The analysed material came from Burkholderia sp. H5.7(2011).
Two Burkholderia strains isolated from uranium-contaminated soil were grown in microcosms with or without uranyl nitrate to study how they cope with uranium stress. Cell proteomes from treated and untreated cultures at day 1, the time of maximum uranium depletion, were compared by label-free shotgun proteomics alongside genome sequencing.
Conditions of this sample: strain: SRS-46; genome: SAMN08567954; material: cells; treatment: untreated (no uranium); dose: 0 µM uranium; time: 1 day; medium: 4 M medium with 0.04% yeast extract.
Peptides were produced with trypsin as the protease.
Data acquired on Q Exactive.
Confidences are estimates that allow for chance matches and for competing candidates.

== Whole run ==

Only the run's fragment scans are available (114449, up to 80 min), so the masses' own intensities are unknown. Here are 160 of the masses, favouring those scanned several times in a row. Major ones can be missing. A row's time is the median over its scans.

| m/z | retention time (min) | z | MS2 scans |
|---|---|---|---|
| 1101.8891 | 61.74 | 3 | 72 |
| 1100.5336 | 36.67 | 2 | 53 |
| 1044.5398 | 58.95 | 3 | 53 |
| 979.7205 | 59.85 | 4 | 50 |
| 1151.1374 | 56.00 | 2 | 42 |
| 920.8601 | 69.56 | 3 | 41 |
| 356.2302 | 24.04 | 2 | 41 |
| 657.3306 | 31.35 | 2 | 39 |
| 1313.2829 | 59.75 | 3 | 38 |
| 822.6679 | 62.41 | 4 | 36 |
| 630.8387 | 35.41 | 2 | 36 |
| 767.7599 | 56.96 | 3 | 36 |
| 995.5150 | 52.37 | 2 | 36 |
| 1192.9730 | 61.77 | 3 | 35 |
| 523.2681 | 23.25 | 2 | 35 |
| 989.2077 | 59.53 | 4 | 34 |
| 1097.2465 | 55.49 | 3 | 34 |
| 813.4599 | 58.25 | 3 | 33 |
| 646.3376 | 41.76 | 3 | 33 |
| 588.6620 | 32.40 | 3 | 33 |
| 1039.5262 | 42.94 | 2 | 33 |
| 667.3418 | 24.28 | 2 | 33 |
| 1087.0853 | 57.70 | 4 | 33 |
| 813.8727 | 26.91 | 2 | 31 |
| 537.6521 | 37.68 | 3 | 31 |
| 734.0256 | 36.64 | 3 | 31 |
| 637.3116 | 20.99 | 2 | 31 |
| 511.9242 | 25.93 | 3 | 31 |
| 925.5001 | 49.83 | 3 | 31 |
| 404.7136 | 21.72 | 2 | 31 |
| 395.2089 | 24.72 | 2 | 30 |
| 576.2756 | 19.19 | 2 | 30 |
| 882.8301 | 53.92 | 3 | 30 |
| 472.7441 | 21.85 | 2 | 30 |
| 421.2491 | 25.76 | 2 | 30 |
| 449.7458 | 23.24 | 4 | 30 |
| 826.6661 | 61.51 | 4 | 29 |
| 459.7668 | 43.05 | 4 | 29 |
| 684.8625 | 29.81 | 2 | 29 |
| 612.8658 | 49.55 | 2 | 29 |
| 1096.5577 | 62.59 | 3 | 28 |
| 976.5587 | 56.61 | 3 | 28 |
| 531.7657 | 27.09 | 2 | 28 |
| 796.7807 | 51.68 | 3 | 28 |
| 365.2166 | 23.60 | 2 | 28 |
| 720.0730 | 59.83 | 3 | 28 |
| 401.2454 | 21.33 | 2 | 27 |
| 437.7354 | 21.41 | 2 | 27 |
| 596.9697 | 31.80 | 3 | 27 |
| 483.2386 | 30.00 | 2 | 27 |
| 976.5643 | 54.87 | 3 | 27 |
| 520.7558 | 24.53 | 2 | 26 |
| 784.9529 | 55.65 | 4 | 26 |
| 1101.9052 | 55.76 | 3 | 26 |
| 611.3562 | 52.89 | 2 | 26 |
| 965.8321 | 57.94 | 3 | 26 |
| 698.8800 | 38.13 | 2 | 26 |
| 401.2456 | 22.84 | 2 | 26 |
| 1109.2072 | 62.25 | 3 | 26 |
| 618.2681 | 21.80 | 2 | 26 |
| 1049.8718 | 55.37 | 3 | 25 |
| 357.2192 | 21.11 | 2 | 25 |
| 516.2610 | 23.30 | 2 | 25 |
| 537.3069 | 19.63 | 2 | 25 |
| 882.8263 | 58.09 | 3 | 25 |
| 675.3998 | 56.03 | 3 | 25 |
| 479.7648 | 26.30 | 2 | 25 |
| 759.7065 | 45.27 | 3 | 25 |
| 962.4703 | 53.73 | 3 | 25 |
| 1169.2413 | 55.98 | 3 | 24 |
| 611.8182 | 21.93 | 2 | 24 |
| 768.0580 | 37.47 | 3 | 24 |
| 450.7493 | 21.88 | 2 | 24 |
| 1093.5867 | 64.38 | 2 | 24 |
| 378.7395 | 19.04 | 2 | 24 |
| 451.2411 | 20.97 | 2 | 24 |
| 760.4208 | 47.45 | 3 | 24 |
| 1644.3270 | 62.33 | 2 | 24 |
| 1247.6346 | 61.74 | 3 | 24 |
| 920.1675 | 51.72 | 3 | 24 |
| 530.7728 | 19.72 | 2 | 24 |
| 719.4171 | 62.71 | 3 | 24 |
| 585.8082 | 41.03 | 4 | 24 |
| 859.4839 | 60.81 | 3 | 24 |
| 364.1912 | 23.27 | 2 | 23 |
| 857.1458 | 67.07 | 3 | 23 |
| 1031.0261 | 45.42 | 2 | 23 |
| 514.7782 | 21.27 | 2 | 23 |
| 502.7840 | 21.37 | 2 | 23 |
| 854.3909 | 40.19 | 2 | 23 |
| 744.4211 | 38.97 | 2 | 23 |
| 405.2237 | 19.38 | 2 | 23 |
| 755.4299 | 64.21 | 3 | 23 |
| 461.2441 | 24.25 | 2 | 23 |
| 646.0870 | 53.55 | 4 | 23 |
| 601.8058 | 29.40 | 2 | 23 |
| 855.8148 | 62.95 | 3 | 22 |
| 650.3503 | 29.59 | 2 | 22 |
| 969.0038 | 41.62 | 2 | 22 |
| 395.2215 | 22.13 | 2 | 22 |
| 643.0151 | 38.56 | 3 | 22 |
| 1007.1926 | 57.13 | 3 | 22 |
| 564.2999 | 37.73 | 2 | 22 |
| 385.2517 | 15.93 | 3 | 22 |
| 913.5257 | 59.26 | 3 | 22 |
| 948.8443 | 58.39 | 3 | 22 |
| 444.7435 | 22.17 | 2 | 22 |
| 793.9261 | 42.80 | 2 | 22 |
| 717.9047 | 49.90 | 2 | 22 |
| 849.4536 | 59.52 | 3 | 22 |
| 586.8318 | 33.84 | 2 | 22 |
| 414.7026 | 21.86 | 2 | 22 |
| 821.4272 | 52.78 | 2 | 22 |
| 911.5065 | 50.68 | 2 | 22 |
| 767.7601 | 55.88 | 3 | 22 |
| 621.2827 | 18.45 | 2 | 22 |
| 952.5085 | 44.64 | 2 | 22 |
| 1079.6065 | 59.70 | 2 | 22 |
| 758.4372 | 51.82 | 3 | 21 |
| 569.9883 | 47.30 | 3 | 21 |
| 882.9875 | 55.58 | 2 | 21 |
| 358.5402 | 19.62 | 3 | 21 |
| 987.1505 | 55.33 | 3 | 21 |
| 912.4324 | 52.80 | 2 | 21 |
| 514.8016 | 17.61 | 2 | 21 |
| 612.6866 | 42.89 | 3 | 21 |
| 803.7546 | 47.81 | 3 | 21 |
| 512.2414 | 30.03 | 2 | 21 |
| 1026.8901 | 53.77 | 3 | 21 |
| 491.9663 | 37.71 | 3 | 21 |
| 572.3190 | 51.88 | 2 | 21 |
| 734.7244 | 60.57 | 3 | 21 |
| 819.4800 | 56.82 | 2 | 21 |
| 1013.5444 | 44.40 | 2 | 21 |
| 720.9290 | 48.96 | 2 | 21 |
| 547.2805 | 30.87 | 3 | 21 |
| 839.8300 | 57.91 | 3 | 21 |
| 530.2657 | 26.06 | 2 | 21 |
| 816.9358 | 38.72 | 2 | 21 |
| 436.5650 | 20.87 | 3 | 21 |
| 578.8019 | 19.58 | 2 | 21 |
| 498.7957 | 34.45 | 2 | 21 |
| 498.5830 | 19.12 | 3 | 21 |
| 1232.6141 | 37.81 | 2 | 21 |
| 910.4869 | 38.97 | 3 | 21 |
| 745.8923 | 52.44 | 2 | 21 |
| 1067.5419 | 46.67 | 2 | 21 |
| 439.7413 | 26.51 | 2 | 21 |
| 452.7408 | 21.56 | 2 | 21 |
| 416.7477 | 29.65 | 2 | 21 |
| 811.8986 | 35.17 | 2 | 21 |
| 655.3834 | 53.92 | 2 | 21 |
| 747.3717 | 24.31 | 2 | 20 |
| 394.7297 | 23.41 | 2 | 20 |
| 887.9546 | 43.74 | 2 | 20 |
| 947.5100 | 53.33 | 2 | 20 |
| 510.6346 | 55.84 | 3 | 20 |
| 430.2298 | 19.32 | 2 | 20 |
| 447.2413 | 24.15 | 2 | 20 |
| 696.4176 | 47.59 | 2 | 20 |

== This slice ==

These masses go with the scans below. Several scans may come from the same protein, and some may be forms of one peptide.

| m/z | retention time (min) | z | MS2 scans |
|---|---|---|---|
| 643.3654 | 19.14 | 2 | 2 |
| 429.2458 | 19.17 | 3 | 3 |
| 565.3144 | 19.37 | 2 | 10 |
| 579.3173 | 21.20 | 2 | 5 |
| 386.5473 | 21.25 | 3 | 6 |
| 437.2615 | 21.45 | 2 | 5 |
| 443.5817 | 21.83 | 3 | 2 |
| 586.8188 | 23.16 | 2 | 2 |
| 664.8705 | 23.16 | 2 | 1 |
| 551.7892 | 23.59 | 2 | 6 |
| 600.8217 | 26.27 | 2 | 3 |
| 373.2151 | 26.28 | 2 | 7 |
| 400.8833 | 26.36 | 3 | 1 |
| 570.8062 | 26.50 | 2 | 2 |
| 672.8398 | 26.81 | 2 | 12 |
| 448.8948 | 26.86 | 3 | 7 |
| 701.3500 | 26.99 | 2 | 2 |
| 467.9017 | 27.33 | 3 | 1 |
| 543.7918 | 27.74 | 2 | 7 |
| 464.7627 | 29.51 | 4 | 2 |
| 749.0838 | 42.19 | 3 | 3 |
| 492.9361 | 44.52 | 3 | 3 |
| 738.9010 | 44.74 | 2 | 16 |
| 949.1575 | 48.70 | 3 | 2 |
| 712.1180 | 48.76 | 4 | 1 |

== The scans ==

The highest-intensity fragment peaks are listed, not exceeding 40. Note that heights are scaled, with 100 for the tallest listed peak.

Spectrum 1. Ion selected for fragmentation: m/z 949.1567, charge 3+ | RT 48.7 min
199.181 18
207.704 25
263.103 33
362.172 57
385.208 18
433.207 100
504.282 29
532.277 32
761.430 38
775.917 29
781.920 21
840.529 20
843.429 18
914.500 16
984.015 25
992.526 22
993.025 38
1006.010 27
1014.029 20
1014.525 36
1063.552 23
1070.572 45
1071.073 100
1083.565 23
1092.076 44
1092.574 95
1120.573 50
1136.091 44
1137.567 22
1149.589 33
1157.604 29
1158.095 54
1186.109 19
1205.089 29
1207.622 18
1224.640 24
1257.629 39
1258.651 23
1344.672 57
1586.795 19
Best match: AVFDVMGVQNVVAK[Carbamyl]SHGSTNPYNLVR, 0.40
From: Small ribosomal subunit protein uS5 (rpsE, A0AB74D489, Burkholderia ubonensis), if the peptide is right
Fragment ions: 362.172 (VFD internal), 433.207 (b4), 504.282 (a5), 532.277 (b5), 761.430 (y6), 843.429 (y15^2+), 1014.029 (y18^2+), 1014.525 (y18^2+ 13C), 1063.552 (y9), 1083.565 (y20-NH3^2+), 1092.076 (y20^2+), 1092.574 (y20^2+ 13C), 1120.573 (y10), 1157.604 (y21^2+), 1257.629 (y11), 1344.672 (y12), 1586.795 (y14)

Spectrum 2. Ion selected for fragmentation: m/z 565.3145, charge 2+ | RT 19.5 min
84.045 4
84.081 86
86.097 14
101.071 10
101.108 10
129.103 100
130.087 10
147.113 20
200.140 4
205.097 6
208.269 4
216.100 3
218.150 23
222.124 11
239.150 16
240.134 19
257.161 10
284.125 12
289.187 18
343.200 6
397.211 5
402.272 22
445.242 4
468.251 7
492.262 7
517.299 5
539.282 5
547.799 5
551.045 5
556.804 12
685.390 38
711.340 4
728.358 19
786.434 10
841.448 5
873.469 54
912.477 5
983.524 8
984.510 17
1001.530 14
Best match: KQSTPADIAAK, 0.99
From: Small ribosomal subunit protein uS5 (rpsE, A0AB74D489, Burkholderia ubonensis)
Fragment ions: 84.045 (immonium Q-NH3), 84.081 (immonium K-NH3), 86.097 (immonium L/I), 101.071 (immonium Q), 101.108 (a1), 129.103 (y1-H2O), 130.087 (y1-NH3), 147.113 (y1), 200.140 (y2-H2O), 216.100 (QS internal), 218.150 (y2), 239.150 (b2-H2O), 240.134 (b2-NH3), 257.161 (b2), 284.125 (PAD internal), 289.187 (y3), 343.200 (y7^2+), 397.211 (PADI internal), 402.272 (y4), 445.242 (b4), 492.262 (b10^2+), 517.299 (y5), 539.282 (PADIAA internal), 556.804 (parent-NH3^2+), 685.390 (y7), 728.358 (b7), 786.434 (y8), 841.448 (b8), 873.469 (y9), 912.477 (b9), 983.524 (b10), 984.510 (y10-NH3), 1001.530 (y10)

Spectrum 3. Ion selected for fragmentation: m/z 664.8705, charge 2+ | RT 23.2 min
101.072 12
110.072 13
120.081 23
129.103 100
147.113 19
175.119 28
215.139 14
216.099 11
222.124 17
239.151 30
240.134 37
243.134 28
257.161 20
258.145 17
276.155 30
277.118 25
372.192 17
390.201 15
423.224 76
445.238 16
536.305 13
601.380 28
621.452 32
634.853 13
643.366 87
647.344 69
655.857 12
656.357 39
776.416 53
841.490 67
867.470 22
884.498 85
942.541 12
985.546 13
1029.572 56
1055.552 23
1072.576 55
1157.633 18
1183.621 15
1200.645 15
Relative to scan 2, the neutral mass is about 199.11 Da heavier. The peaks in common include scan 2's b2 and b4. Moved by the same mass: that scan's y4 to 601.380 (y5 here), y7 to 884.498 (y8 here), y8 to 985.546 (y9 here), y9 to 1072.576 (y10 here), y10 to 1200.645 (y11 here).
Best match: KQSTPADIAAK[Carbamyl]R, 0.85
From: Small ribosomal subunit protein uS5 (rpsE, A0AB74D489, Burkholderia ubonensis)
Fragment ions: 101.072 (immonium Q), 175.119 (y1), 239.151 (b2-H2O), 240.134 (b2-NH3), 257.161 (b2), 445.238 (b4), 601.380 (y5), 656.357 (parent-NH3^2+), 867.470 (y8-NH3), 884.498 (y8), 985.546 (y9), 1055.552 (y10-NH3), 1072.576 (y10), 1200.645 (y11)

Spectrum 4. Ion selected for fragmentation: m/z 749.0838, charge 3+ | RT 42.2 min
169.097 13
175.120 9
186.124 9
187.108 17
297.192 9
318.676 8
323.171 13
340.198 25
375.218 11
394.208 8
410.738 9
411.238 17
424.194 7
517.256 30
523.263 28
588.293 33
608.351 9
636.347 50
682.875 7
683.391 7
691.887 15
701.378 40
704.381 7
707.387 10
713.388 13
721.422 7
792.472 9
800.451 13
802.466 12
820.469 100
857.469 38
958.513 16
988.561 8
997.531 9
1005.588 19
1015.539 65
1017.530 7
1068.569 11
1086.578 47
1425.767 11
Best match: HGASAVLLAPAK[Carbamyl]AGTGVIAGGPMR, 0.90
From: Small ribosomal subunit protein uS5 (rpsE, A0AB74D489, Burkholderia ubonensis)
Fragment ions: 169.097 (AP internal), 175.120 (y1), 318.676 (b7^2+), 340.198 (PAK[Carbamyl] internal), 375.218 (b8^2+), 410.738 (b9^2+), 411.238 (APAK[Carbamyl] internal), 424.194 (b5), 517.256 (y5), 523.263 (b6), 588.293 (y6), 608.351 (a7), 636.347 (b7), 701.378 (y7), 704.381 (y15-H2O^2+), 713.388 (y15^2+), 792.472 (a9), 800.451 (y8), 802.466 (b9-H2O), 820.469 (b9), 857.469 (y9), 958.513 (y10), 988.561 (b11), 997.531 (y11-H2O), 1015.539 (y11), 1068.569 (y12-H2O), 1086.578 (y12), 1425.767 (y15)

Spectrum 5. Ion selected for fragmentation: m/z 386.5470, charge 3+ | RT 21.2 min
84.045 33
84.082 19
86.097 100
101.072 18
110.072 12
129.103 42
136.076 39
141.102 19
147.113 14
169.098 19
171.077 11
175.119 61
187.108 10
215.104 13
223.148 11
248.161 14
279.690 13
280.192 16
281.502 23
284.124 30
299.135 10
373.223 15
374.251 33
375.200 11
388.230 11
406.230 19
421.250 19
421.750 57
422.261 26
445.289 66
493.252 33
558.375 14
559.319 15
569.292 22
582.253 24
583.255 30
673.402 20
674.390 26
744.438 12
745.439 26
Best match: QSTPADIAAKR, 0.99
From: Small ribosomal subunit protein uS5 (rpsE, A0AB74D489, Burkholderia ubonensis)
Fragment ions: 84.045 (immonium Q-NH3), 84.082 (immonium K-NH3), 86.097 (immonium L/I), 101.072 (a1), 175.119 (y1), 223.148 (y4^2+), 279.690 (y5^2+), 284.124 (PAD internal), 299.135 (b3-H2O), 374.251 (y3), 421.250 (y8^2+), 445.289 (y4), 558.375 (y5), 582.253 (b6-H2O), 673.402 (y6), 744.438 (y7)

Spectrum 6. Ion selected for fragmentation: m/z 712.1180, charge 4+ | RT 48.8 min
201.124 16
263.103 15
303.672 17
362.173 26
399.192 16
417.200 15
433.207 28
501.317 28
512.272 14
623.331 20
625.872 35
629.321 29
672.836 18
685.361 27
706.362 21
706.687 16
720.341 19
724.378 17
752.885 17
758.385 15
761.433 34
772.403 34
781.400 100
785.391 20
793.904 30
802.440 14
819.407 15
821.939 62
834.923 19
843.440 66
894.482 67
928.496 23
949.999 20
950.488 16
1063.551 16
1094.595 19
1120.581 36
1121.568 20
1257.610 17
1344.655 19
Best match: AVFDVMGVQNVVAK[Carbamyl]SHGSTNPYNLVR, 0.90
From: Small ribosomal subunit protein uS5 (rpsE, A0AB74D489, Burkholderia ubonensis)
Fragment ions: 263.103 (FD internal), 362.173 (VFD internal), 433.207 (b4), 501.317 (y4), 629.321 (y11^2+), 672.836 (y12^2+), 720.341 (b7), 758.385 (y13^2+), 761.433 (y6), 785.391 (y14-NH3^2+), 793.904 (y14^2+), 819.407 (b8), 834.923 (y15-NH3^2+), 843.440 (y15^2+), 949.999 (y17^2+), 1063.551 (y9), 1120.581 (y10), 1344.655 (y12)

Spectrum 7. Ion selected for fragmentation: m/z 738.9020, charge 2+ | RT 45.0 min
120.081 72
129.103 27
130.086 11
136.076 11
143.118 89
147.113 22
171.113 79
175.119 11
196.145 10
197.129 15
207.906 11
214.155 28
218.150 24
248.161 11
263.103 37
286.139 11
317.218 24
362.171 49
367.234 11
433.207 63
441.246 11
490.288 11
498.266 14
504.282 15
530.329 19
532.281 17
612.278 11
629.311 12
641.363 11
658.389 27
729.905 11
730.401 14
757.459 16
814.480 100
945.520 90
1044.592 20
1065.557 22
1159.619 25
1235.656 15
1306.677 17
Best match: AVFDVMGVQNVVAK, 0.99
From: Small ribosomal subunit protein uS5 (rpsE, A0AB74D489, Burkholderia ubonensis)
Fragment ions: 120.081 (immonium F), 129.103 (y1-H2O), 130.086 (y1-NH3), 143.118 (a2), 147.113 (y1), 171.113 (b2), 218.150 (y2), 263.103 (FD internal), 317.218 (y3), 362.171 (VFD internal), 433.207 (b4), 441.246 (VQNV internal), 504.282 (a5), 530.329 (y5), 532.281 (b5), 641.363 (y6-NH3), 658.389 (y6), 729.905 (parent-H2O^2+), 730.401 (parent-H2O^2+ 13C), 757.459 (y7), 814.480 (y8), 945.520 (y9), 1044.592 (y10), 1159.619 (y11), 1306.677 (y12)

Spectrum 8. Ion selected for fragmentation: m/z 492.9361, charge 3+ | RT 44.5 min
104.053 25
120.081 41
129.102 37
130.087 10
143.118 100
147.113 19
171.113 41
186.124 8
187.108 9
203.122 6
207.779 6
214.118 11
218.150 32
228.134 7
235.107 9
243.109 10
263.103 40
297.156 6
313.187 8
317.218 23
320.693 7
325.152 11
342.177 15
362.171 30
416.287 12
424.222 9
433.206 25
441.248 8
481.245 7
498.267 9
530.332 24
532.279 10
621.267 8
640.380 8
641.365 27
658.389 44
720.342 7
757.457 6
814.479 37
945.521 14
The same neutral mass as scan 7, at another charge and at about the same time. Recurring here: that scan's y1, y2, y3, y5, y6, y7, y8 and y9.
Best match: AVFDVMGVQNVVAK, 0.99
From: Small ribosomal subunit protein uS5 (rpsE, A0AB74D489, Burkholderia ubonensis)
Fragment ions: 104.053 (immonium M), 120.081 (immonium F), 129.102 (y1-H2O), 130.087 (y1-NH3), 143.118 (a2), 147.113 (y1), 171.113 (b2), 186.124 (NV-CO internal), 214.118 (NV internal), 218.150 (y2), 228.134 (VQ internal), 235.107 (FD-CO internal), 243.109 (QN internal), 263.103 (FD internal), 313.187 (NVV internal), 317.218 (y3), 342.177 (VQN internal), 362.171 (VFD internal), 416.287 (y4), 433.206 (b4), 441.248 (VQNV internal), 530.332 (y5), 532.279 (b5), 641.365 (y6-NH3), 658.389 (y6), 720.342 (b7), 757.457 (y7), 814.479 (y8), 945.521 (y9)

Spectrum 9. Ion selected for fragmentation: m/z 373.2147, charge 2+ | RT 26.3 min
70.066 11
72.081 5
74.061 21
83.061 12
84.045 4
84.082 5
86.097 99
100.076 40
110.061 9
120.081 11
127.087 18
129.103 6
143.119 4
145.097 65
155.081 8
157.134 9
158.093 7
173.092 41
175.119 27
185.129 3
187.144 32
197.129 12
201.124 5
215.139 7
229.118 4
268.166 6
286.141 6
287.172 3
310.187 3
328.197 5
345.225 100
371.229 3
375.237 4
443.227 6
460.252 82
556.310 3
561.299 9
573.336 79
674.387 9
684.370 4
Best match: ATLDGLR, 0.99
From: Small ribosomal subunit protein uS5 (rpsE, A0AB74D489, Burkholderia ubonensis)
Fragment ions: 74.061 (immonium T), 86.097 (immonium L/I), 145.097 (a2), 155.081 (b2-H2O), 158.093 (y1-NH3), 173.092 (b2), 175.119 (y1), 187.144 (TL-CO internal), 197.129 (TL-H2O internal), 201.124 (LD-CO internal), 215.139 (TL internal), 229.118 (LD internal), 268.166 (b3-H2O), 286.141 (LDG internal), 287.172 (y5^2+), 328.197 (y3-NH3), 345.225 (y3), 443.227 (y4-NH3), 460.252 (y4), 556.310 (y5-NH3), 573.336 (y5), 674.387 (y6)

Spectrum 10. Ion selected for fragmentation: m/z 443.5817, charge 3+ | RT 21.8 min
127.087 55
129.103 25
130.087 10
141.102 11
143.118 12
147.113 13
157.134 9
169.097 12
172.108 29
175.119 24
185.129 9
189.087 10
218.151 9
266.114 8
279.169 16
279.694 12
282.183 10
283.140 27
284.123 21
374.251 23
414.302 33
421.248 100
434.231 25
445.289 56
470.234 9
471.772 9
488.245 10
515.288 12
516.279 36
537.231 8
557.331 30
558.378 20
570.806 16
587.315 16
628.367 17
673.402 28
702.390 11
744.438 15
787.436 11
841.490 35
Relative to scan 5, the neutral mass is about 171.10 Da heavier. Recurring here: that scan's y1, y3, y4, y5, y6, y7 and y8^2+.
Best match: [Carbamyl]-KQSTPADIAAKR, 0.55; K[Carbamyl]QSTPADIAAKR, 0.30
Same sequence; the site is what is uncertain.
From: Small ribosomal subunit protein uS5 (rpsE, A0AB74D489, Burkholderia ubonensis)
Fragment ions (first sequence): 141.102 (PA-CO internal), 157.134 (IA-CO internal), 169.097 (PA internal), 172.108 (b1), 175.119 (y1), 185.129 (IA internal), 189.087 (ST internal), 283.140 (b2-NH3), 284.123 (PAD internal), 374.251 (y3), 421.248 (y8^2+), 445.289 (y4), 470.234 (b4-H2O), 471.772 (y9^2+), 488.245 (b4), 515.288 (y10^2+), 558.378 (y5), 570.806 (y11-NH3^2+), 673.402 (y6), 744.438 (y7), 841.490 (y8)

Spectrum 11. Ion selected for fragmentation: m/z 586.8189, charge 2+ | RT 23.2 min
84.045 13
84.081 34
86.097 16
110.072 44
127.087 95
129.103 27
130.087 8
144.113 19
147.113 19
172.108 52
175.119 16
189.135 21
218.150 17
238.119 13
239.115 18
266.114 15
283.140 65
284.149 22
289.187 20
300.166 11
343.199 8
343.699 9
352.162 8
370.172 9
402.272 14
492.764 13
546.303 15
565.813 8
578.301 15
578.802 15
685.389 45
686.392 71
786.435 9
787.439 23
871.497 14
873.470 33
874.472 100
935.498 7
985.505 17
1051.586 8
Best match: K[Carbamyl]QSTPADIAAK, 0.45; [Carbamyl]-KQSTPADIAAK, 0.40
Same sequence; the site is what is uncertain.
From: Small ribosomal subunit protein uS5 (rpsE, A0AB74D489, Burkholderia ubonensis)
Fragment ions (first sequence): 84.045 (immonium Q-NH3), 84.081 (immonium K-NH3), 86.097 (immonium L/I), 129.103 (y1-H2O), 130.087 (y1-NH3), 144.113 (a1), 147.113 (y1), 218.150 (y2), 283.140 (b2-NH3), 284.149 (b5-H2O^2+), 289.187 (y3), 300.166 (b2), 343.199 (y7^2+), 370.172 (b3-NH3), 402.272 (y4), 578.301 (parent-NH3^2+), 578.802 (parent-NH3^2+ 13C), 685.389 (y7), 786.435 (y8), 873.470 (y9)

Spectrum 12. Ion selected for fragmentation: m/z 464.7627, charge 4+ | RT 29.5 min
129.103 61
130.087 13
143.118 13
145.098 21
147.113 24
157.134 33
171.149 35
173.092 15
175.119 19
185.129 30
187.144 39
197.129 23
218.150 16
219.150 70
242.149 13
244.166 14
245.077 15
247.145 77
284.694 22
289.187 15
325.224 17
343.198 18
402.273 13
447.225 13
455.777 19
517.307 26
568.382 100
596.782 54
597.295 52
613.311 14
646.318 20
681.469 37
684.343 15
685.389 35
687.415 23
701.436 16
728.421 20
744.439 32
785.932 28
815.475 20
Compared with scan 2, the neutral mass is about 726.41 Da heavier. Shared peaks include scan 2's y1, y2, y3, y4, y7 and y7^2+.
Best match: ATLDGLRKQSTPADIAAK, 0.99
From: Small ribosomal subunit protein uS5 (rpsE, A0AB74D489, Burkholderia ubonensis)
Fragment ions: 129.103 (y1-H2O), 130.087 (y1-NH3), 145.098 (y3^2+), 147.113 (y1), 173.092 (b2), 218.150 (y2), 289.187 (y3), 343.198 (y7^2+), 402.273 (y4), 685.389 (y7), 728.421 (y14^2+), 785.932 (y15^2+)

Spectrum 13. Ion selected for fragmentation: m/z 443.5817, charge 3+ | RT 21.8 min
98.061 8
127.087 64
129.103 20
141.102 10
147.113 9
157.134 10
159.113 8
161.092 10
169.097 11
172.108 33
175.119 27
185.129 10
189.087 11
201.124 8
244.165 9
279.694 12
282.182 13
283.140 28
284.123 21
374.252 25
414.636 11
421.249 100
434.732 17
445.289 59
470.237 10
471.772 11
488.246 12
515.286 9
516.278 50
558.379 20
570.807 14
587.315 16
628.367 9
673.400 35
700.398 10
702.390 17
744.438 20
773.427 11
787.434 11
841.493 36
Compared with scan 5, the neutral mass is about 171.10 Da heavier. Recurring here: that scan's y1, y3, y4, y5, y6, y7 and y8^2+.
Best match: [Carbamyl]-KQSTPADIAAKR, 0.60; K[Carbamyl]QSTPADIAAKR, 0.25
Same sequence; the site is what is uncertain.
From: Small ribosomal subunit protein uS5 (rpsE, A0AB74D489, Burkholderia ubonensis)
Fragment ions (first sequence): 141.102 (PA-CO internal), 157.134 (IA-CO internal), 161.092 (ST-CO internal), 169.097 (PA internal), 172.108 (b1), 175.119 (y1), 185.129 (IA internal), 189.087 (ST internal), 283.140 (b2-NH3), 284.123 (PAD internal), 374.252 (y3), 421.249 (y8^2+), 445.289 (y4), 470.237 (b4-H2O), 471.772 (y9^2+), 488.246 (b4), 515.286 (y10^2+), 558.379 (y5), 570.807 (y11-NH3^2+), 673.400 (y6), 744.438 (y7), 841.493 (y8)

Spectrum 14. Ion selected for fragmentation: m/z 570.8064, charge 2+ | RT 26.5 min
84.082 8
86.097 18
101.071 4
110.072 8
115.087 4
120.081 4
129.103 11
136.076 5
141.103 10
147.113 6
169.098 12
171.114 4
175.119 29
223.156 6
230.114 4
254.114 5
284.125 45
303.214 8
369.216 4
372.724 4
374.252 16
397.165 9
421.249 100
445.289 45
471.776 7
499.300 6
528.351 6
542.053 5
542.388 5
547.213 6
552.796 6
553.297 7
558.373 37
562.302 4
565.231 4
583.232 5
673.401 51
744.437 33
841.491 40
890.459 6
Compared with scan 5, the neutral mass is about 17.02 Da lighter. Recurring here: scan 5's y1, y3, y4, y5, y6, y7 and y8^2+.
Best match: [Gln->pyro-Glu]-QSTPADIAAKR, 0.99
From: Small ribosomal subunit protein uS5 (rpsE, A0AB74D489, Burkholderia ubonensis)
Fragment ions: 84.082 (immonium K-NH3), 86.097 (immonium L/I), 101.071 (immonium Q), 141.103 (PA-CO internal), 169.098 (PA internal), 175.119 (y1), 284.125 (PAD internal), 303.214 (y2), 372.724 (y7^2+), 374.252 (y3), 421.249 (y8^2+), 445.289 (y4), 471.776 (y9^2+), 558.373 (y5), 565.231 (b6-H2O), 583.232 (b6), 673.401 (y6), 744.437 (y7), 841.491 (y8)

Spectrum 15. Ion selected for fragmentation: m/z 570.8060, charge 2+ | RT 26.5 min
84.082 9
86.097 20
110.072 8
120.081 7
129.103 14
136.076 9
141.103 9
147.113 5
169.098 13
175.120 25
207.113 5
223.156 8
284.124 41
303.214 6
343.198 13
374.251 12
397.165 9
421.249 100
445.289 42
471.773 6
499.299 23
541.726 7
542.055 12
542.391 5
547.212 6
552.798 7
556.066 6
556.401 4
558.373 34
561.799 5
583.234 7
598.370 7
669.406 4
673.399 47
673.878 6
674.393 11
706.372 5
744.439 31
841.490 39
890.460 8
Same precursor as scan 14 and at about the same time. Recurring here: that scan's y3, y4, y5, y6, y7, y8, y8^2+ and y9^2+.
Best match: [Gln->pyro-Glu]-QSTPADIAAKR, 0.99
From: Small ribosomal subunit protein uS5 (rpsE, A0AB74D489, Burkholderia ubonensis)
Fragment ions: 84.082 (immonium K-NH3), 86.097 (immonium L/I), 141.103 (PA-CO internal), 169.098 (PA internal), 175.120 (y1), 284.124 (PAD internal), 303.214 (y2), 374.251 (y3), 421.249 (y8^2+), 445.289 (y4), 471.773 (y9^2+), 558.373 (y5), 561.799 (parent-H2O^2+), 583.234 (b6), 673.399 (y6), 744.439 (y7), 841.490 (y8)

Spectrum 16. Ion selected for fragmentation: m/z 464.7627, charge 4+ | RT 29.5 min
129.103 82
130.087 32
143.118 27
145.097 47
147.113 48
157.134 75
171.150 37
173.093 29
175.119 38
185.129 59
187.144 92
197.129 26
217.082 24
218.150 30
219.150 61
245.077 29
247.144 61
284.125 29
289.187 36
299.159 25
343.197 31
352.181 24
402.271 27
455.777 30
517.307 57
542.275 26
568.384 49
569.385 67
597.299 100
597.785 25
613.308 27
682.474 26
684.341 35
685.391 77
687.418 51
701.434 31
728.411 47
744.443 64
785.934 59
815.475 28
Same precursor as scan 12 and at about the same time. The peaks in common include that scan's y2, y3, y3^2+, y4, y7, y7^2+, y14^2+ and y15^2+.
Best match: ATLDGLRKQSTPADIAAK, 0.99
From: Small ribosomal subunit protein uS5 (rpsE, A0AB74D489, Burkholderia ubonensis)
Fragment ions: 129.103 (y1-H2O), 130.087 (y1-NH3), 145.097 (y3^2+), 147.113 (y1), 173.093 (b2), 218.150 (y2), 284.125 (PAD internal), 289.187 (y3), 343.197 (y7^2+), 402.271 (y4), 685.391 (y7), 728.411 (y14^2+), 785.934 (y15^2+)

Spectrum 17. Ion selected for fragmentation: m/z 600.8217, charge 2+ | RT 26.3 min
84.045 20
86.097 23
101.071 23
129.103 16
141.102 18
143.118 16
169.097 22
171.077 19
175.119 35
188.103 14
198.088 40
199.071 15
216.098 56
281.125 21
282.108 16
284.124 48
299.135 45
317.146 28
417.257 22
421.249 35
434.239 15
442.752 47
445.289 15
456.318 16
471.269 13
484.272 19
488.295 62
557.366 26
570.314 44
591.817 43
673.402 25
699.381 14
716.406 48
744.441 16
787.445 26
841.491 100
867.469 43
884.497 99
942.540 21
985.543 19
Relative to scan 5, the neutral mass is about 43.01 Da heavier. Shared peaks include that scan's y1. Shifted by that mass, divided by the ion's charge: that scan's y3 to 417.257, y4 to 488.295, y6 to 716.406, y7 to 787.445, y8^2+ to 442.752.
Best match: QSTPADIAAK[Carbamyl]R, 0.90
From: Small ribosomal subunit protein uS5 (rpsE, A0AB74D489, Burkholderia ubonensis)
Fragment ions: 84.045 (immonium Q-NH3), 86.097 (immonium L/I), 101.071 (a1), 141.102 (PA-CO internal), 169.097 (PA internal), 175.119 (y1), 188.103 (a2), 198.088 (b2-H2O), 199.071 (b2-NH3), 216.098 (b2), 284.124 (PAD internal), 299.135 (b3-H2O), 317.146 (b3), 417.257 (y3), 434.239 (y8-NH3^2+), 442.752 (y8^2+), 471.269 (y4-NH3), 484.272 (y9-H2O^2+), 488.295 (y4), 591.817 (parent-H2O^2+), 699.381 (y6-NH3), 716.406 (y6), 787.445 (y7), 867.469 (y8-NH3), 884.497 (y8), 985.543 (y9)

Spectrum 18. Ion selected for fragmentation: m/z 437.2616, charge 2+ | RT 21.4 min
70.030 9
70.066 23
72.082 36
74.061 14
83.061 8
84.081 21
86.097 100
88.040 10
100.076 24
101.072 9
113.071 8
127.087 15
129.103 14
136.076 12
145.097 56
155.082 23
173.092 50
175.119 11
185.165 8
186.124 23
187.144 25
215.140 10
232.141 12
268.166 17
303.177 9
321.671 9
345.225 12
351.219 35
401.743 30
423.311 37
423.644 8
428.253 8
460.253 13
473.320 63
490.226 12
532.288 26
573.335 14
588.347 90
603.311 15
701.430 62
Compared with scan 9, this peptide measures about 128.09 Da heavier. The peaks in common include that scan's b2. Shifted by that mass, divided by the ion's charge: scan 9's y3 to 473.320 (y4 here), y4 to 588.347 (y5 here), y5 to 701.430 (y6 here), y5^2+ to 351.219 (y6^2+ here).
Best match: ATLDGLRK, 0.99
From: Small ribosomal subunit protein uS5 (rpsE, A0AB74D489, Burkholderia ubonensis)
Fragment ions: 74.061 (immonium T), 84.081 (immonium K-NH3), 86.097 (immonium L/I), 88.040 (immonium D), 129.103 (y1-H2O), 145.097 (a2), 155.082 (b2-H2O), 173.092 (b2), 187.144 (TL-CO internal), 215.140 (TL internal), 268.166 (b3-H2O), 351.219 (y6^2+), 401.743 (y7^2+), 428.253 (parent-H2O^2+), 473.320 (y4), 588.347 (y5), 701.430 (y6)

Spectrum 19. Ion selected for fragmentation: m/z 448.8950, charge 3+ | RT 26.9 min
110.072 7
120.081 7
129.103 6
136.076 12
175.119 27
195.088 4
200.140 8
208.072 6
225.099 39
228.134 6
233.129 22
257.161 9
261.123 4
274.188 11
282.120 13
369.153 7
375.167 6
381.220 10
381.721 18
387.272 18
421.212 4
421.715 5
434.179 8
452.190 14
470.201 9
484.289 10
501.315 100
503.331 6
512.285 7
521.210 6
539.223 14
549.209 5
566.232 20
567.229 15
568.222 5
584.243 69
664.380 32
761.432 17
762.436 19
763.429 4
Best match: SHGSTNPYNLVR, 0.99
From: Small ribosomal subunit protein uS5 (rpsE, A0AB74D489, Burkholderia ubonensis)
Fragment ions: 110.072 (immonium H), 136.076 (immonium Y), 175.119 (y1), 195.088 (HG internal), 200.140 (NL-CO internal), 225.099 (b2), 228.134 (NL internal), 233.129 (PY-CO internal), 257.161 (y2-NH3), 261.123 (PY internal), 274.188 (y2), 282.120 (b3), 369.153 (b4), 375.167 (NPY internal), 381.220 (y6^2+), 387.272 (y3), 452.190 (b5-H2O), 470.201 (b5), 484.289 (y4-NH3), 501.315 (y4), 566.232 (b6-H2O), 584.243 (b6), 664.380 (y5), 761.432 (y6)

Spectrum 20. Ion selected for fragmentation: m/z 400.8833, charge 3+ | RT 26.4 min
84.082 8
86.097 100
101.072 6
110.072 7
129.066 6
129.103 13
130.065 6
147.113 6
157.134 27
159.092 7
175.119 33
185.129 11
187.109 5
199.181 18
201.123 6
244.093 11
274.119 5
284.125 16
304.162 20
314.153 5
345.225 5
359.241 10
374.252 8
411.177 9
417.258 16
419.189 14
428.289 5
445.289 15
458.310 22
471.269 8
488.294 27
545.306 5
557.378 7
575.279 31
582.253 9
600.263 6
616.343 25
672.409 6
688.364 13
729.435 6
Best match: QSTPADIAAK[Carbamyl]R, 0.40
From: Small ribosomal subunit protein uS5 (rpsE, A0AB74D489, Burkholderia ubonensis), if the peptide is right
Fragment ions: 86.097 (immonium L/I), 101.072 (a1), 175.119 (y1), 284.125 (PAD internal), 417.258 (y3), 471.269 (y4-NH3), 488.294 (y4), 582.253 (b6-H2O), 600.263 (b6)

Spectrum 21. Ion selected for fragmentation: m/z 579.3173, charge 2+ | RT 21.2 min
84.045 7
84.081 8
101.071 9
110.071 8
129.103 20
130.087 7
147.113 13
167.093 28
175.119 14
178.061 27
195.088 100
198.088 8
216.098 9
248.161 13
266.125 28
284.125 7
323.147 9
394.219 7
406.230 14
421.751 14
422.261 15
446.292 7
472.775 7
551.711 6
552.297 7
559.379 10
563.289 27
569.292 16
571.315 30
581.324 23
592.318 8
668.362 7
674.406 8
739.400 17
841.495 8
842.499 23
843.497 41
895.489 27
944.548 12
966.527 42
Relative to scan 17, the neutral mass is about 43.01 Da lighter. Shared peaks include scan 17's b2 and y1. Moved by the same mass: scan 17's y8 to 841.495.
Best match: QSTPADIAAKR, 0.90
From: Small ribosomal subunit protein uS5 (rpsE, A0AB74D489, Burkholderia ubonensis)
Fragment ions: 84.045 (immonium Q-NH3), 84.081 (immonium K-NH3), 101.071 (a1), 175.119 (y1), 198.088 (b2-H2O), 216.098 (b2), 841.495 (y8)

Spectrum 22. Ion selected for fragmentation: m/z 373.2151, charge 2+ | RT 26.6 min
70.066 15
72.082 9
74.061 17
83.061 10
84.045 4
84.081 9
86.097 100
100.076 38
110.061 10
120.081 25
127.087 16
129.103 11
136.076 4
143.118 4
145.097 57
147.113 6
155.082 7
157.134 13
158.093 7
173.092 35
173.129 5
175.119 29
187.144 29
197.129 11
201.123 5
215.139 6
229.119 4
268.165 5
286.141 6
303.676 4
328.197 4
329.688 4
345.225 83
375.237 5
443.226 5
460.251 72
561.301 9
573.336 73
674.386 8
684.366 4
Same precursor as scan 9 and at about the same time. Recurring here: scan 9's b2, y1, y3, y4, y5 and y6.
Best match: ATLDGLR, 0.95
From: Small ribosomal subunit protein uS5 (rpsE, A0AB74D489, Burkholderia ubonensis)
Fragment ions: 74.061 (immonium T), 86.097 (immonium L/I), 145.097 (a2), 155.082 (b2-H2O), 158.093 (y1-NH3), 173.092 (b2), 175.119 (y1), 187.144 (TL-CO internal), 197.129 (TL-H2O internal), 201.123 (LD-CO internal), 215.139 (TL internal), 229.119 (LD internal), 268.165 (b3-H2O), 286.141 (LDG internal), 328.197 (y3-NH3), 345.225 (y3), 443.226 (y4-NH3), 460.251 (y4), 573.336 (y5), 674.386 (y6)

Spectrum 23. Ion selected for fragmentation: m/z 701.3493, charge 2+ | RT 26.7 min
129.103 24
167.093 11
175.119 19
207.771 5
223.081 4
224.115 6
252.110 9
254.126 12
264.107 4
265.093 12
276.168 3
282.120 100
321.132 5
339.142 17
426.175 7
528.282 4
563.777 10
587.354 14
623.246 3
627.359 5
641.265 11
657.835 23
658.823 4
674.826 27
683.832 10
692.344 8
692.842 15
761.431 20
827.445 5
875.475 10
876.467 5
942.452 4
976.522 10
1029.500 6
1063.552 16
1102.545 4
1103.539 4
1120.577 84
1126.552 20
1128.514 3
Against scan 19, the neutral mass is about 57.02 Da heavier. Shared peaks include that scan's y1 and y6. Shifted by that mass: that scan's b2 to 282.120, b3 to 339.142, b4 to 426.175, b6 to 641.265.
Best match: SH[Carbamidomethyl]GSTNPYNLVR, 0.75
From: Small ribosomal subunit protein uS5 (rpsE, A0AB74D489, Burkholderia ubonensis), if the peptide is right
Fragment ions: 175.119 (y1), 224.115 (H[Carbamidomethyl]G-CO internal), 252.110 (H[Carbamidomethyl]G internal), 254.126 (a2), 264.107 (b2-H2O), 282.120 (b2), 339.142 (b3), 426.175 (b4), 641.265 (b6), 657.835 (y11^2+), 692.344 (parent-H2O^2+), 692.842 (parent-NH3^2+), 761.431 (y6), 875.475 (y7), 976.522 (y8), 1063.552 (y9), 1120.577 (y10), 1128.514 (b10)

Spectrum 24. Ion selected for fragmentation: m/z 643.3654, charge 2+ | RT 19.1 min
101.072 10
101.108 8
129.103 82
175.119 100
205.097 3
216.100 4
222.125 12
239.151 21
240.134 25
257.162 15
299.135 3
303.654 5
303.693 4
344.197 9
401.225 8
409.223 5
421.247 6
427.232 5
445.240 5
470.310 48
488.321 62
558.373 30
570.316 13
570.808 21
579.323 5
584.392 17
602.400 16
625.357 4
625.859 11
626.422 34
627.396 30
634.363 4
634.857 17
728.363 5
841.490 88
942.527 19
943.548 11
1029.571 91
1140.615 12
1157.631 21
Compared with scan 3, the neutral mass is about 43.01 Da lighter. Shared peaks include scan 3's b2, b4 and y1. Moved by the same mass: scan 3's y5 to 558.373, y8 to 841.490, y9 to 942.527, y10 to 1029.571, y11 to 1157.631.
Best match: KQSTPADIAAKR, 0.99
From: Small ribosomal subunit protein uS5 (rpsE, A0AB74D489, Burkholderia ubonensis)
Fragment ions: 101.072 (immonium Q), 101.108 (a1), 175.119 (y1), 216.100 (QS internal), 239.151 (b2-H2O), 240.134 (b2-NH3), 257.162 (b2), 344.197 (b3), 421.247 (y8^2+), 427.232 (b4-H2O), 445.240 (b4), 558.373 (y5), 570.316 (y11-H2O^2+), 570.808 (y11-NH3^2+), 579.323 (y11^2+), 634.363 (parent-H2O^2+), 634.857 (parent-NH3^2+), 728.363 (b7), 841.490 (y8), 942.527 (y9), 1029.571 (y10), 1140.615 (y11-NH3), 1157.631 (y11)

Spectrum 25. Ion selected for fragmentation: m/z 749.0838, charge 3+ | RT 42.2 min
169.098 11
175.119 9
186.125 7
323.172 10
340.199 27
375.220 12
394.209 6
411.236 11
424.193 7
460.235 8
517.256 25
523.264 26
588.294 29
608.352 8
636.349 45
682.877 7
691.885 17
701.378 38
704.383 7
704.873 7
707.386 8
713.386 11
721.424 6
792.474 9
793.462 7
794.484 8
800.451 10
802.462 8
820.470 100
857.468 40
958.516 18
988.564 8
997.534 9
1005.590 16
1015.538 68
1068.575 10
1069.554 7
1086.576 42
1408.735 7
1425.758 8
Same precursor as scan 4 and at about the same time. Shared peaks include scan 4's y7, y8, y9, y10, y11, y12, y15 and y15^2+.
Best match: HGASAVLLAPAK[Carbamyl]AGTGVIAGGPMR, 0.90
From: Small ribosomal subunit protein uS5 (rpsE, A0AB74D489, Burkholderia ubonensis)
Fragment ions: 169.098 (AP internal), 175.119 (y1), 340.199 (PAK[Carbamyl] internal), 375.220 (b8^2+), 411.236 (APAK[Carbamyl] internal), 424.193 (b5), 460.235 (y4), 517.256 (y5), 523.264 (b6), 588.294 (y6), 608.352 (a7), 636.349 (b7), 701.378 (y7), 704.383 (y15-H2O^2+), 704.873 (y15-NH3^2+), 713.386 (y15^2+), 792.474 (a9), 800.451 (y8), 802.462 (b9-H2O), 820.470 (b9), 857.468 (y9), 958.516 (y10), 988.564 (b11), 997.534 (y11-H2O), 1015.538 (y11), 1069.554 (y12-NH3), 1086.576 (y12), 1408.735 (y15-NH3), 1425.758 (y15)

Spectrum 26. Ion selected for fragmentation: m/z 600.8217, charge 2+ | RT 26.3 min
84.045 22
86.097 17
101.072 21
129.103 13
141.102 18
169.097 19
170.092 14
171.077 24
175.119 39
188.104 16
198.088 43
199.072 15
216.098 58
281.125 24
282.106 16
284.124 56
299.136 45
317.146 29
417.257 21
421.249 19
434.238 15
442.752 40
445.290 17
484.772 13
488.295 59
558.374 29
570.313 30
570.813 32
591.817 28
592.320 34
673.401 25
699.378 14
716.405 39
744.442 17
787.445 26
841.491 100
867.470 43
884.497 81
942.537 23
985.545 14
Same precursor as scan 17 and at about the same time. Recurring here: that scan's y1, y3, y4, y6, y7, y8, y8^2+ and y9.
Best match: QSTPADIAAK[Carbamyl]R, 0.90
From: Small ribosomal subunit protein uS5 (rpsE, A0AB74D489, Burkholderia ubonensis)
Fragment ions: 84.045 (immonium Q-NH3), 86.097 (immonium L/I), 101.072 (a1), 141.102 (PA-CO internal), 169.097 (PA internal), 175.119 (y1), 188.104 (a2), 198.088 (b2-H2O), 199.072 (b2-NH3), 216.098 (b2), 284.124 (PAD internal), 299.136 (b3-H2O), 317.146 (b3), 417.257 (y3), 434.238 (y8-NH3^2+), 442.752 (y8^2+), 488.295 (y4), 591.817 (parent-H2O^2+), 592.320 (parent-H2O^2+ 13C), 699.378 (y6-NH3), 716.405 (y6), 787.445 (y7), 867.470 (y8-NH3), 884.497 (y8), 985.545 (y9)

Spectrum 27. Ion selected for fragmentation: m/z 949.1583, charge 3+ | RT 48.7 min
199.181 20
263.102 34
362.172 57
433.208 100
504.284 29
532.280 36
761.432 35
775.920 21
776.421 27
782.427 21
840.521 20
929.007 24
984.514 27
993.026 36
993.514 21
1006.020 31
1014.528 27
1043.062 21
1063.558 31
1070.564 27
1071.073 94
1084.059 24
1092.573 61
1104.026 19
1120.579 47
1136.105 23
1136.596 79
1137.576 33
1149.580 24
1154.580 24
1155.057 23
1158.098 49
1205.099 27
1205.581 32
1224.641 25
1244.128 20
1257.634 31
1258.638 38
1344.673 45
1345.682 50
The same neutral mass and time as scan 6, whose b4, y6, y9, y10 and y12 recur. So this is probably the same peptide, although on its own this scan gives no match.
Best match: not identified

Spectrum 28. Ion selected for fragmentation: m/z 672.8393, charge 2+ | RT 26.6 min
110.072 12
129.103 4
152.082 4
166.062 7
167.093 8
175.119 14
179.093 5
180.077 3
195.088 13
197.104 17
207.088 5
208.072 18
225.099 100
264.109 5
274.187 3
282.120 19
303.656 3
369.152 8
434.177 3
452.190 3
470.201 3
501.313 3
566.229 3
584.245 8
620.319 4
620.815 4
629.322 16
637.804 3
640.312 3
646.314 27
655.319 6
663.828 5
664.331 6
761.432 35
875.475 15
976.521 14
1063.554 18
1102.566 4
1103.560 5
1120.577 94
Same neutral mass as scan 19, at another charge and at about the same time. The peaks in common include that scan's b3, b4, b5, b6, y1, y2, y4 and y6.
Best match: SHGSTNPYNLVR, 0.99
From: Small ribosomal subunit protein uS5 (rpsE, A0AB74D489, Burkholderia ubonensis)
Fragment ions: 110.072 (immonium H), 167.093 (HG-CO internal), 175.119 (y1), 195.088 (HG internal), 197.104 (a2), 207.088 (b2-H2O), 225.099 (b2), 264.109 (b3-H2O), 274.187 (y2), 282.120 (b3), 369.152 (b4), 452.190 (b5-H2O), 470.201 (b5), 501.313 (y4), 566.229 (b6-H2O), 584.245 (b6), 620.319 (y11-H2O^2+), 620.815 (y11-H2O^2+ 13C), 629.322 (y11^2+), 663.828 (parent-H2O^2+), 664.331 (parent-H2O^2+ 13C), 761.432 (y6), 875.475 (y7), 976.521 (y8), 1063.554 (y9), 1102.566 (y10-H2O), 1103.560 (y10-NH3), 1120.577 (y10)

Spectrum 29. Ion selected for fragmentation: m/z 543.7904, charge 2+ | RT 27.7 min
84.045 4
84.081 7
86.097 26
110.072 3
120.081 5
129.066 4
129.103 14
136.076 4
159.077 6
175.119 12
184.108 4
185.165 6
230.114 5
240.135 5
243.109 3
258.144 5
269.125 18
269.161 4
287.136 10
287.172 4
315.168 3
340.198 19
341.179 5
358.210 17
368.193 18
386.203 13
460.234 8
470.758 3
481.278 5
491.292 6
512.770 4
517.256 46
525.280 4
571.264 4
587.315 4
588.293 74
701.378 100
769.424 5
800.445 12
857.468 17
Against scan 4, this peptide measures about 1158.66 Da lighter. Recurring here: that scan's y1, y5, y6, y7, y8 and y9.
Best match: AGTGVIAGGPMR, 0.99
From: Small ribosomal subunit protein uS5 (rpsE, A0AB74D489, Burkholderia ubonensis)
Fragment ions: 86.097 (immonium L/I), 129.066 (b2), 159.077 (GT internal), 175.119 (y1), 230.114 (b3), 240.135 (TGV-H2O internal), 258.144 (TGV internal), 269.125 (b4-H2O), 287.136 (b4), 315.168 (GTGV internal), 358.210 (a5), 368.193 (b5-H2O), 386.203 (b5), 460.234 (y4), 470.758 (y10-H2O^2+), 481.278 (b6-H2O), 517.256 (y5), 571.264 (y6-NH3), 588.293 (y6), 701.378 (y7), 800.445 (y8), 857.468 (y9)

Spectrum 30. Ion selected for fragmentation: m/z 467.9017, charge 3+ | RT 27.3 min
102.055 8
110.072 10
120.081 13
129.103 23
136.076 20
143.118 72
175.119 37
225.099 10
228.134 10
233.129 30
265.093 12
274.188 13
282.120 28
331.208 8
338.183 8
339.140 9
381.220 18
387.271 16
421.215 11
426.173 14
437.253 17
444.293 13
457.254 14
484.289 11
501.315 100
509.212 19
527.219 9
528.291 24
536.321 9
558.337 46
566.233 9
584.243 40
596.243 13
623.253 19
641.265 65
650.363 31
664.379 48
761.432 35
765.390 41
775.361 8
Best match: SH[Carbamidomethyl]GSTNPYNLVR, 0.45; [Carbamidomethyl]-SHGSTNPYNLVR, 0.25
Same sequence; the site is what is uncertain.
From: Small ribosomal subunit protein uS5 (rpsE, A0AB74D489, Burkholderia ubonensis), if the peptide is right
Fragment ions (first sequence): 110.072 (immonium H), 136.076 (immonium Y), 175.119 (y1), 228.134 (NL internal), 274.188 (y2), 282.120 (b2), 339.140 (b3), 381.220 (y6^2+), 387.271 (y3), 426.173 (b4), 484.289 (y4-NH3), 501.315 (y4), 509.212 (b5-H2O), 527.219 (b5), 623.253 (b6-H2O), 641.265 (b6), 664.379 (y5), 761.432 (y6)

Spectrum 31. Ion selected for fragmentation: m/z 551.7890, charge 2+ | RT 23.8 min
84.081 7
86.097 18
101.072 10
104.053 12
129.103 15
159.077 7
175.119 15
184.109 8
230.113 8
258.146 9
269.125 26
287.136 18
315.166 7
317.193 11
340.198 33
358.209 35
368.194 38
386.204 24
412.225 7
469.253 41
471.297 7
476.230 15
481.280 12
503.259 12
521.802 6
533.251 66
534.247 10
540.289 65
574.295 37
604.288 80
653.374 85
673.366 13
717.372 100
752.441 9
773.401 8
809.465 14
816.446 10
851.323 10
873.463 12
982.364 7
Compared with scan 29, this peptide measures about 16.00 Da heavier. Recurring here: that scan's b3, b4, b5 and y1. Moved by the same mass: scan 29's y4 to 476.230, y5 to 533.251, y6 to 604.288, y7 to 717.372, y8 to 816.446.
Best match: AGTGVIAGGPM[Oxidation]R, 0.99
From: Small ribosomal subunit protein uS5 (rpsE, A0AB74D489, Burkholderia ubonensis)
Fragment ions: 86.097 (immonium L/I), 101.072 (a2), 104.053 (immonium M), 159.077 (GT internal), 175.119 (y1), 230.113 (b3), 258.146 (TGV internal), 269.125 (b4-H2O), 287.136 (b4), 315.166 (GTGV internal), 358.209 (a5), 368.194 (b5-H2O), 386.204 (b5), 469.253 (y5-CH4SO), 476.230 (y4), 481.280 (b6-H2O), 533.251 (y5), 540.289 (y6-CH4SO), 604.288 (y6), 653.374 (y7-CH4SO), 717.372 (y7), 752.441 (y8-CH4SO), 809.465 (y9-CH4SO), 816.446 (y8), 873.463 (y9)

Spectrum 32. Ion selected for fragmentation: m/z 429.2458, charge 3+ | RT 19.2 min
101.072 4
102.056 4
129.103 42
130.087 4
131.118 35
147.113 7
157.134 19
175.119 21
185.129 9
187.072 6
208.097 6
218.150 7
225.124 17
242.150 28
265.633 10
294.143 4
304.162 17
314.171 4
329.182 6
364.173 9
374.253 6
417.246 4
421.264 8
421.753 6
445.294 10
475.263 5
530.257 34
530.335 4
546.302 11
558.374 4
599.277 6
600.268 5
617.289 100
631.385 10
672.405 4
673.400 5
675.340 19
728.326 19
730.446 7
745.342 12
Relative to scan 5, this peptide measures about 128.10 Da heavier. Shared peaks include scan 5's y1, y3, y4, y5 and y6.
Best match: KQSTPADIAAKR, 0.90
From: Small ribosomal subunit protein uS5 (rpsE, A0AB74D489, Burkholderia ubonensis)
Fragment ions: 101.072 (immonium Q), 175.119 (y1), 374.253 (y3), 445.294 (y4), 558.374 (y5), 673.400 (y6)

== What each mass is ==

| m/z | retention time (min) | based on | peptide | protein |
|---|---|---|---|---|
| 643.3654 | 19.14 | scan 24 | KQSTPADIAAKR | rpsE |
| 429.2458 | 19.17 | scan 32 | KQSTPADIAAKR | rpsE |
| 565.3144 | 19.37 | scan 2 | KQSTPADIAAK | rpsE |
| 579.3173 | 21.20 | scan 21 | QSTPADIAAKR | rpsE |
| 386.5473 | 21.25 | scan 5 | QSTPADIAAKR | rpsE |
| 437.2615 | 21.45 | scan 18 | ATLDGLRK | rpsE |
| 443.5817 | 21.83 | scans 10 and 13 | [Carbamyl]-KQSTPADIAAKR (site uncertain) | rpsE |
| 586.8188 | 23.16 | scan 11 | K[Carbamyl]QSTPADIAAK (site uncertain) | rpsE |
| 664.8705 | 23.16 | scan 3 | KQSTPADIAAK[Carbamyl]R | rpsE |
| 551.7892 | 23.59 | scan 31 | AGTGVIAGGPM[Oxidation]R | rpsE |
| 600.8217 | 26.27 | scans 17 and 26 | QSTPADIAAK[Carbamyl]R | rpsE |
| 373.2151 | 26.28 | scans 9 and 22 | ATLDGLR | rpsE |
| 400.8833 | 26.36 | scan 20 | QSTPADIAAK[Carbamyl]R (only a guess) | rpsE, if the peptide is right |
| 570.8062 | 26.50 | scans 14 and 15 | [Gln->pyro-Glu]-QSTPADIAAKR | rpsE |
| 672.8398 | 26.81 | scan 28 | SHGSTNPYNLVR | rpsE |
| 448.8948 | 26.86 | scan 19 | SHGSTNPYNLVR | rpsE |
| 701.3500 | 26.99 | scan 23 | SH[Carbamidomethyl]GSTNPYNLVR (uncertain) | rpsE, if the peptide is right |
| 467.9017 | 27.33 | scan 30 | SH[Carbamidomethyl]GSTNPYNLVR (only a guess) | rpsE, if the peptide is right |
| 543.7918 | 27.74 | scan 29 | AGTGVIAGGPMR | rpsE |
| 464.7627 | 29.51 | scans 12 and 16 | ATLDGLRKQSTPADIAAK | rpsE |
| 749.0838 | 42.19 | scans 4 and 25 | HGASAVLLAPAK[Carbamyl]AGTGVIAGGPMR | rpsE |
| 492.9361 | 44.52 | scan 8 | AVFDVMGVQNVVAK | rpsE |
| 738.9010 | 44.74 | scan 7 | AVFDVMGVQNVVAK | rpsE |
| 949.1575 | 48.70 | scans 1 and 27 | AVFDVMGVQNVVAK[Carbamyl]SHGSTNPYNLVR (only a guess) | rpsE, if the peptide is right |
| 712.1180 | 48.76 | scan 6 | AVFDVMGVQNVVAK[Carbamyl]SHGSTNPYNLVR | rpsE |

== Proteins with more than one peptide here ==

- Scans 2, 3, 4, 5, 6, 7, 8, 9, 10, 11, 12, 13, 14, 15, 16, 17, 18, 19, 21, 22, 24, 25, 26, 28, 29, 31 and 32: 11 peptides of Small ribosomal subunit protein uS5 (rpsE, A0AB74D489, Burkholderia ubonensis). These scans cover residues 95-163 of its 172 residues. Scans 1, 20, 23 and 30 may belong here too.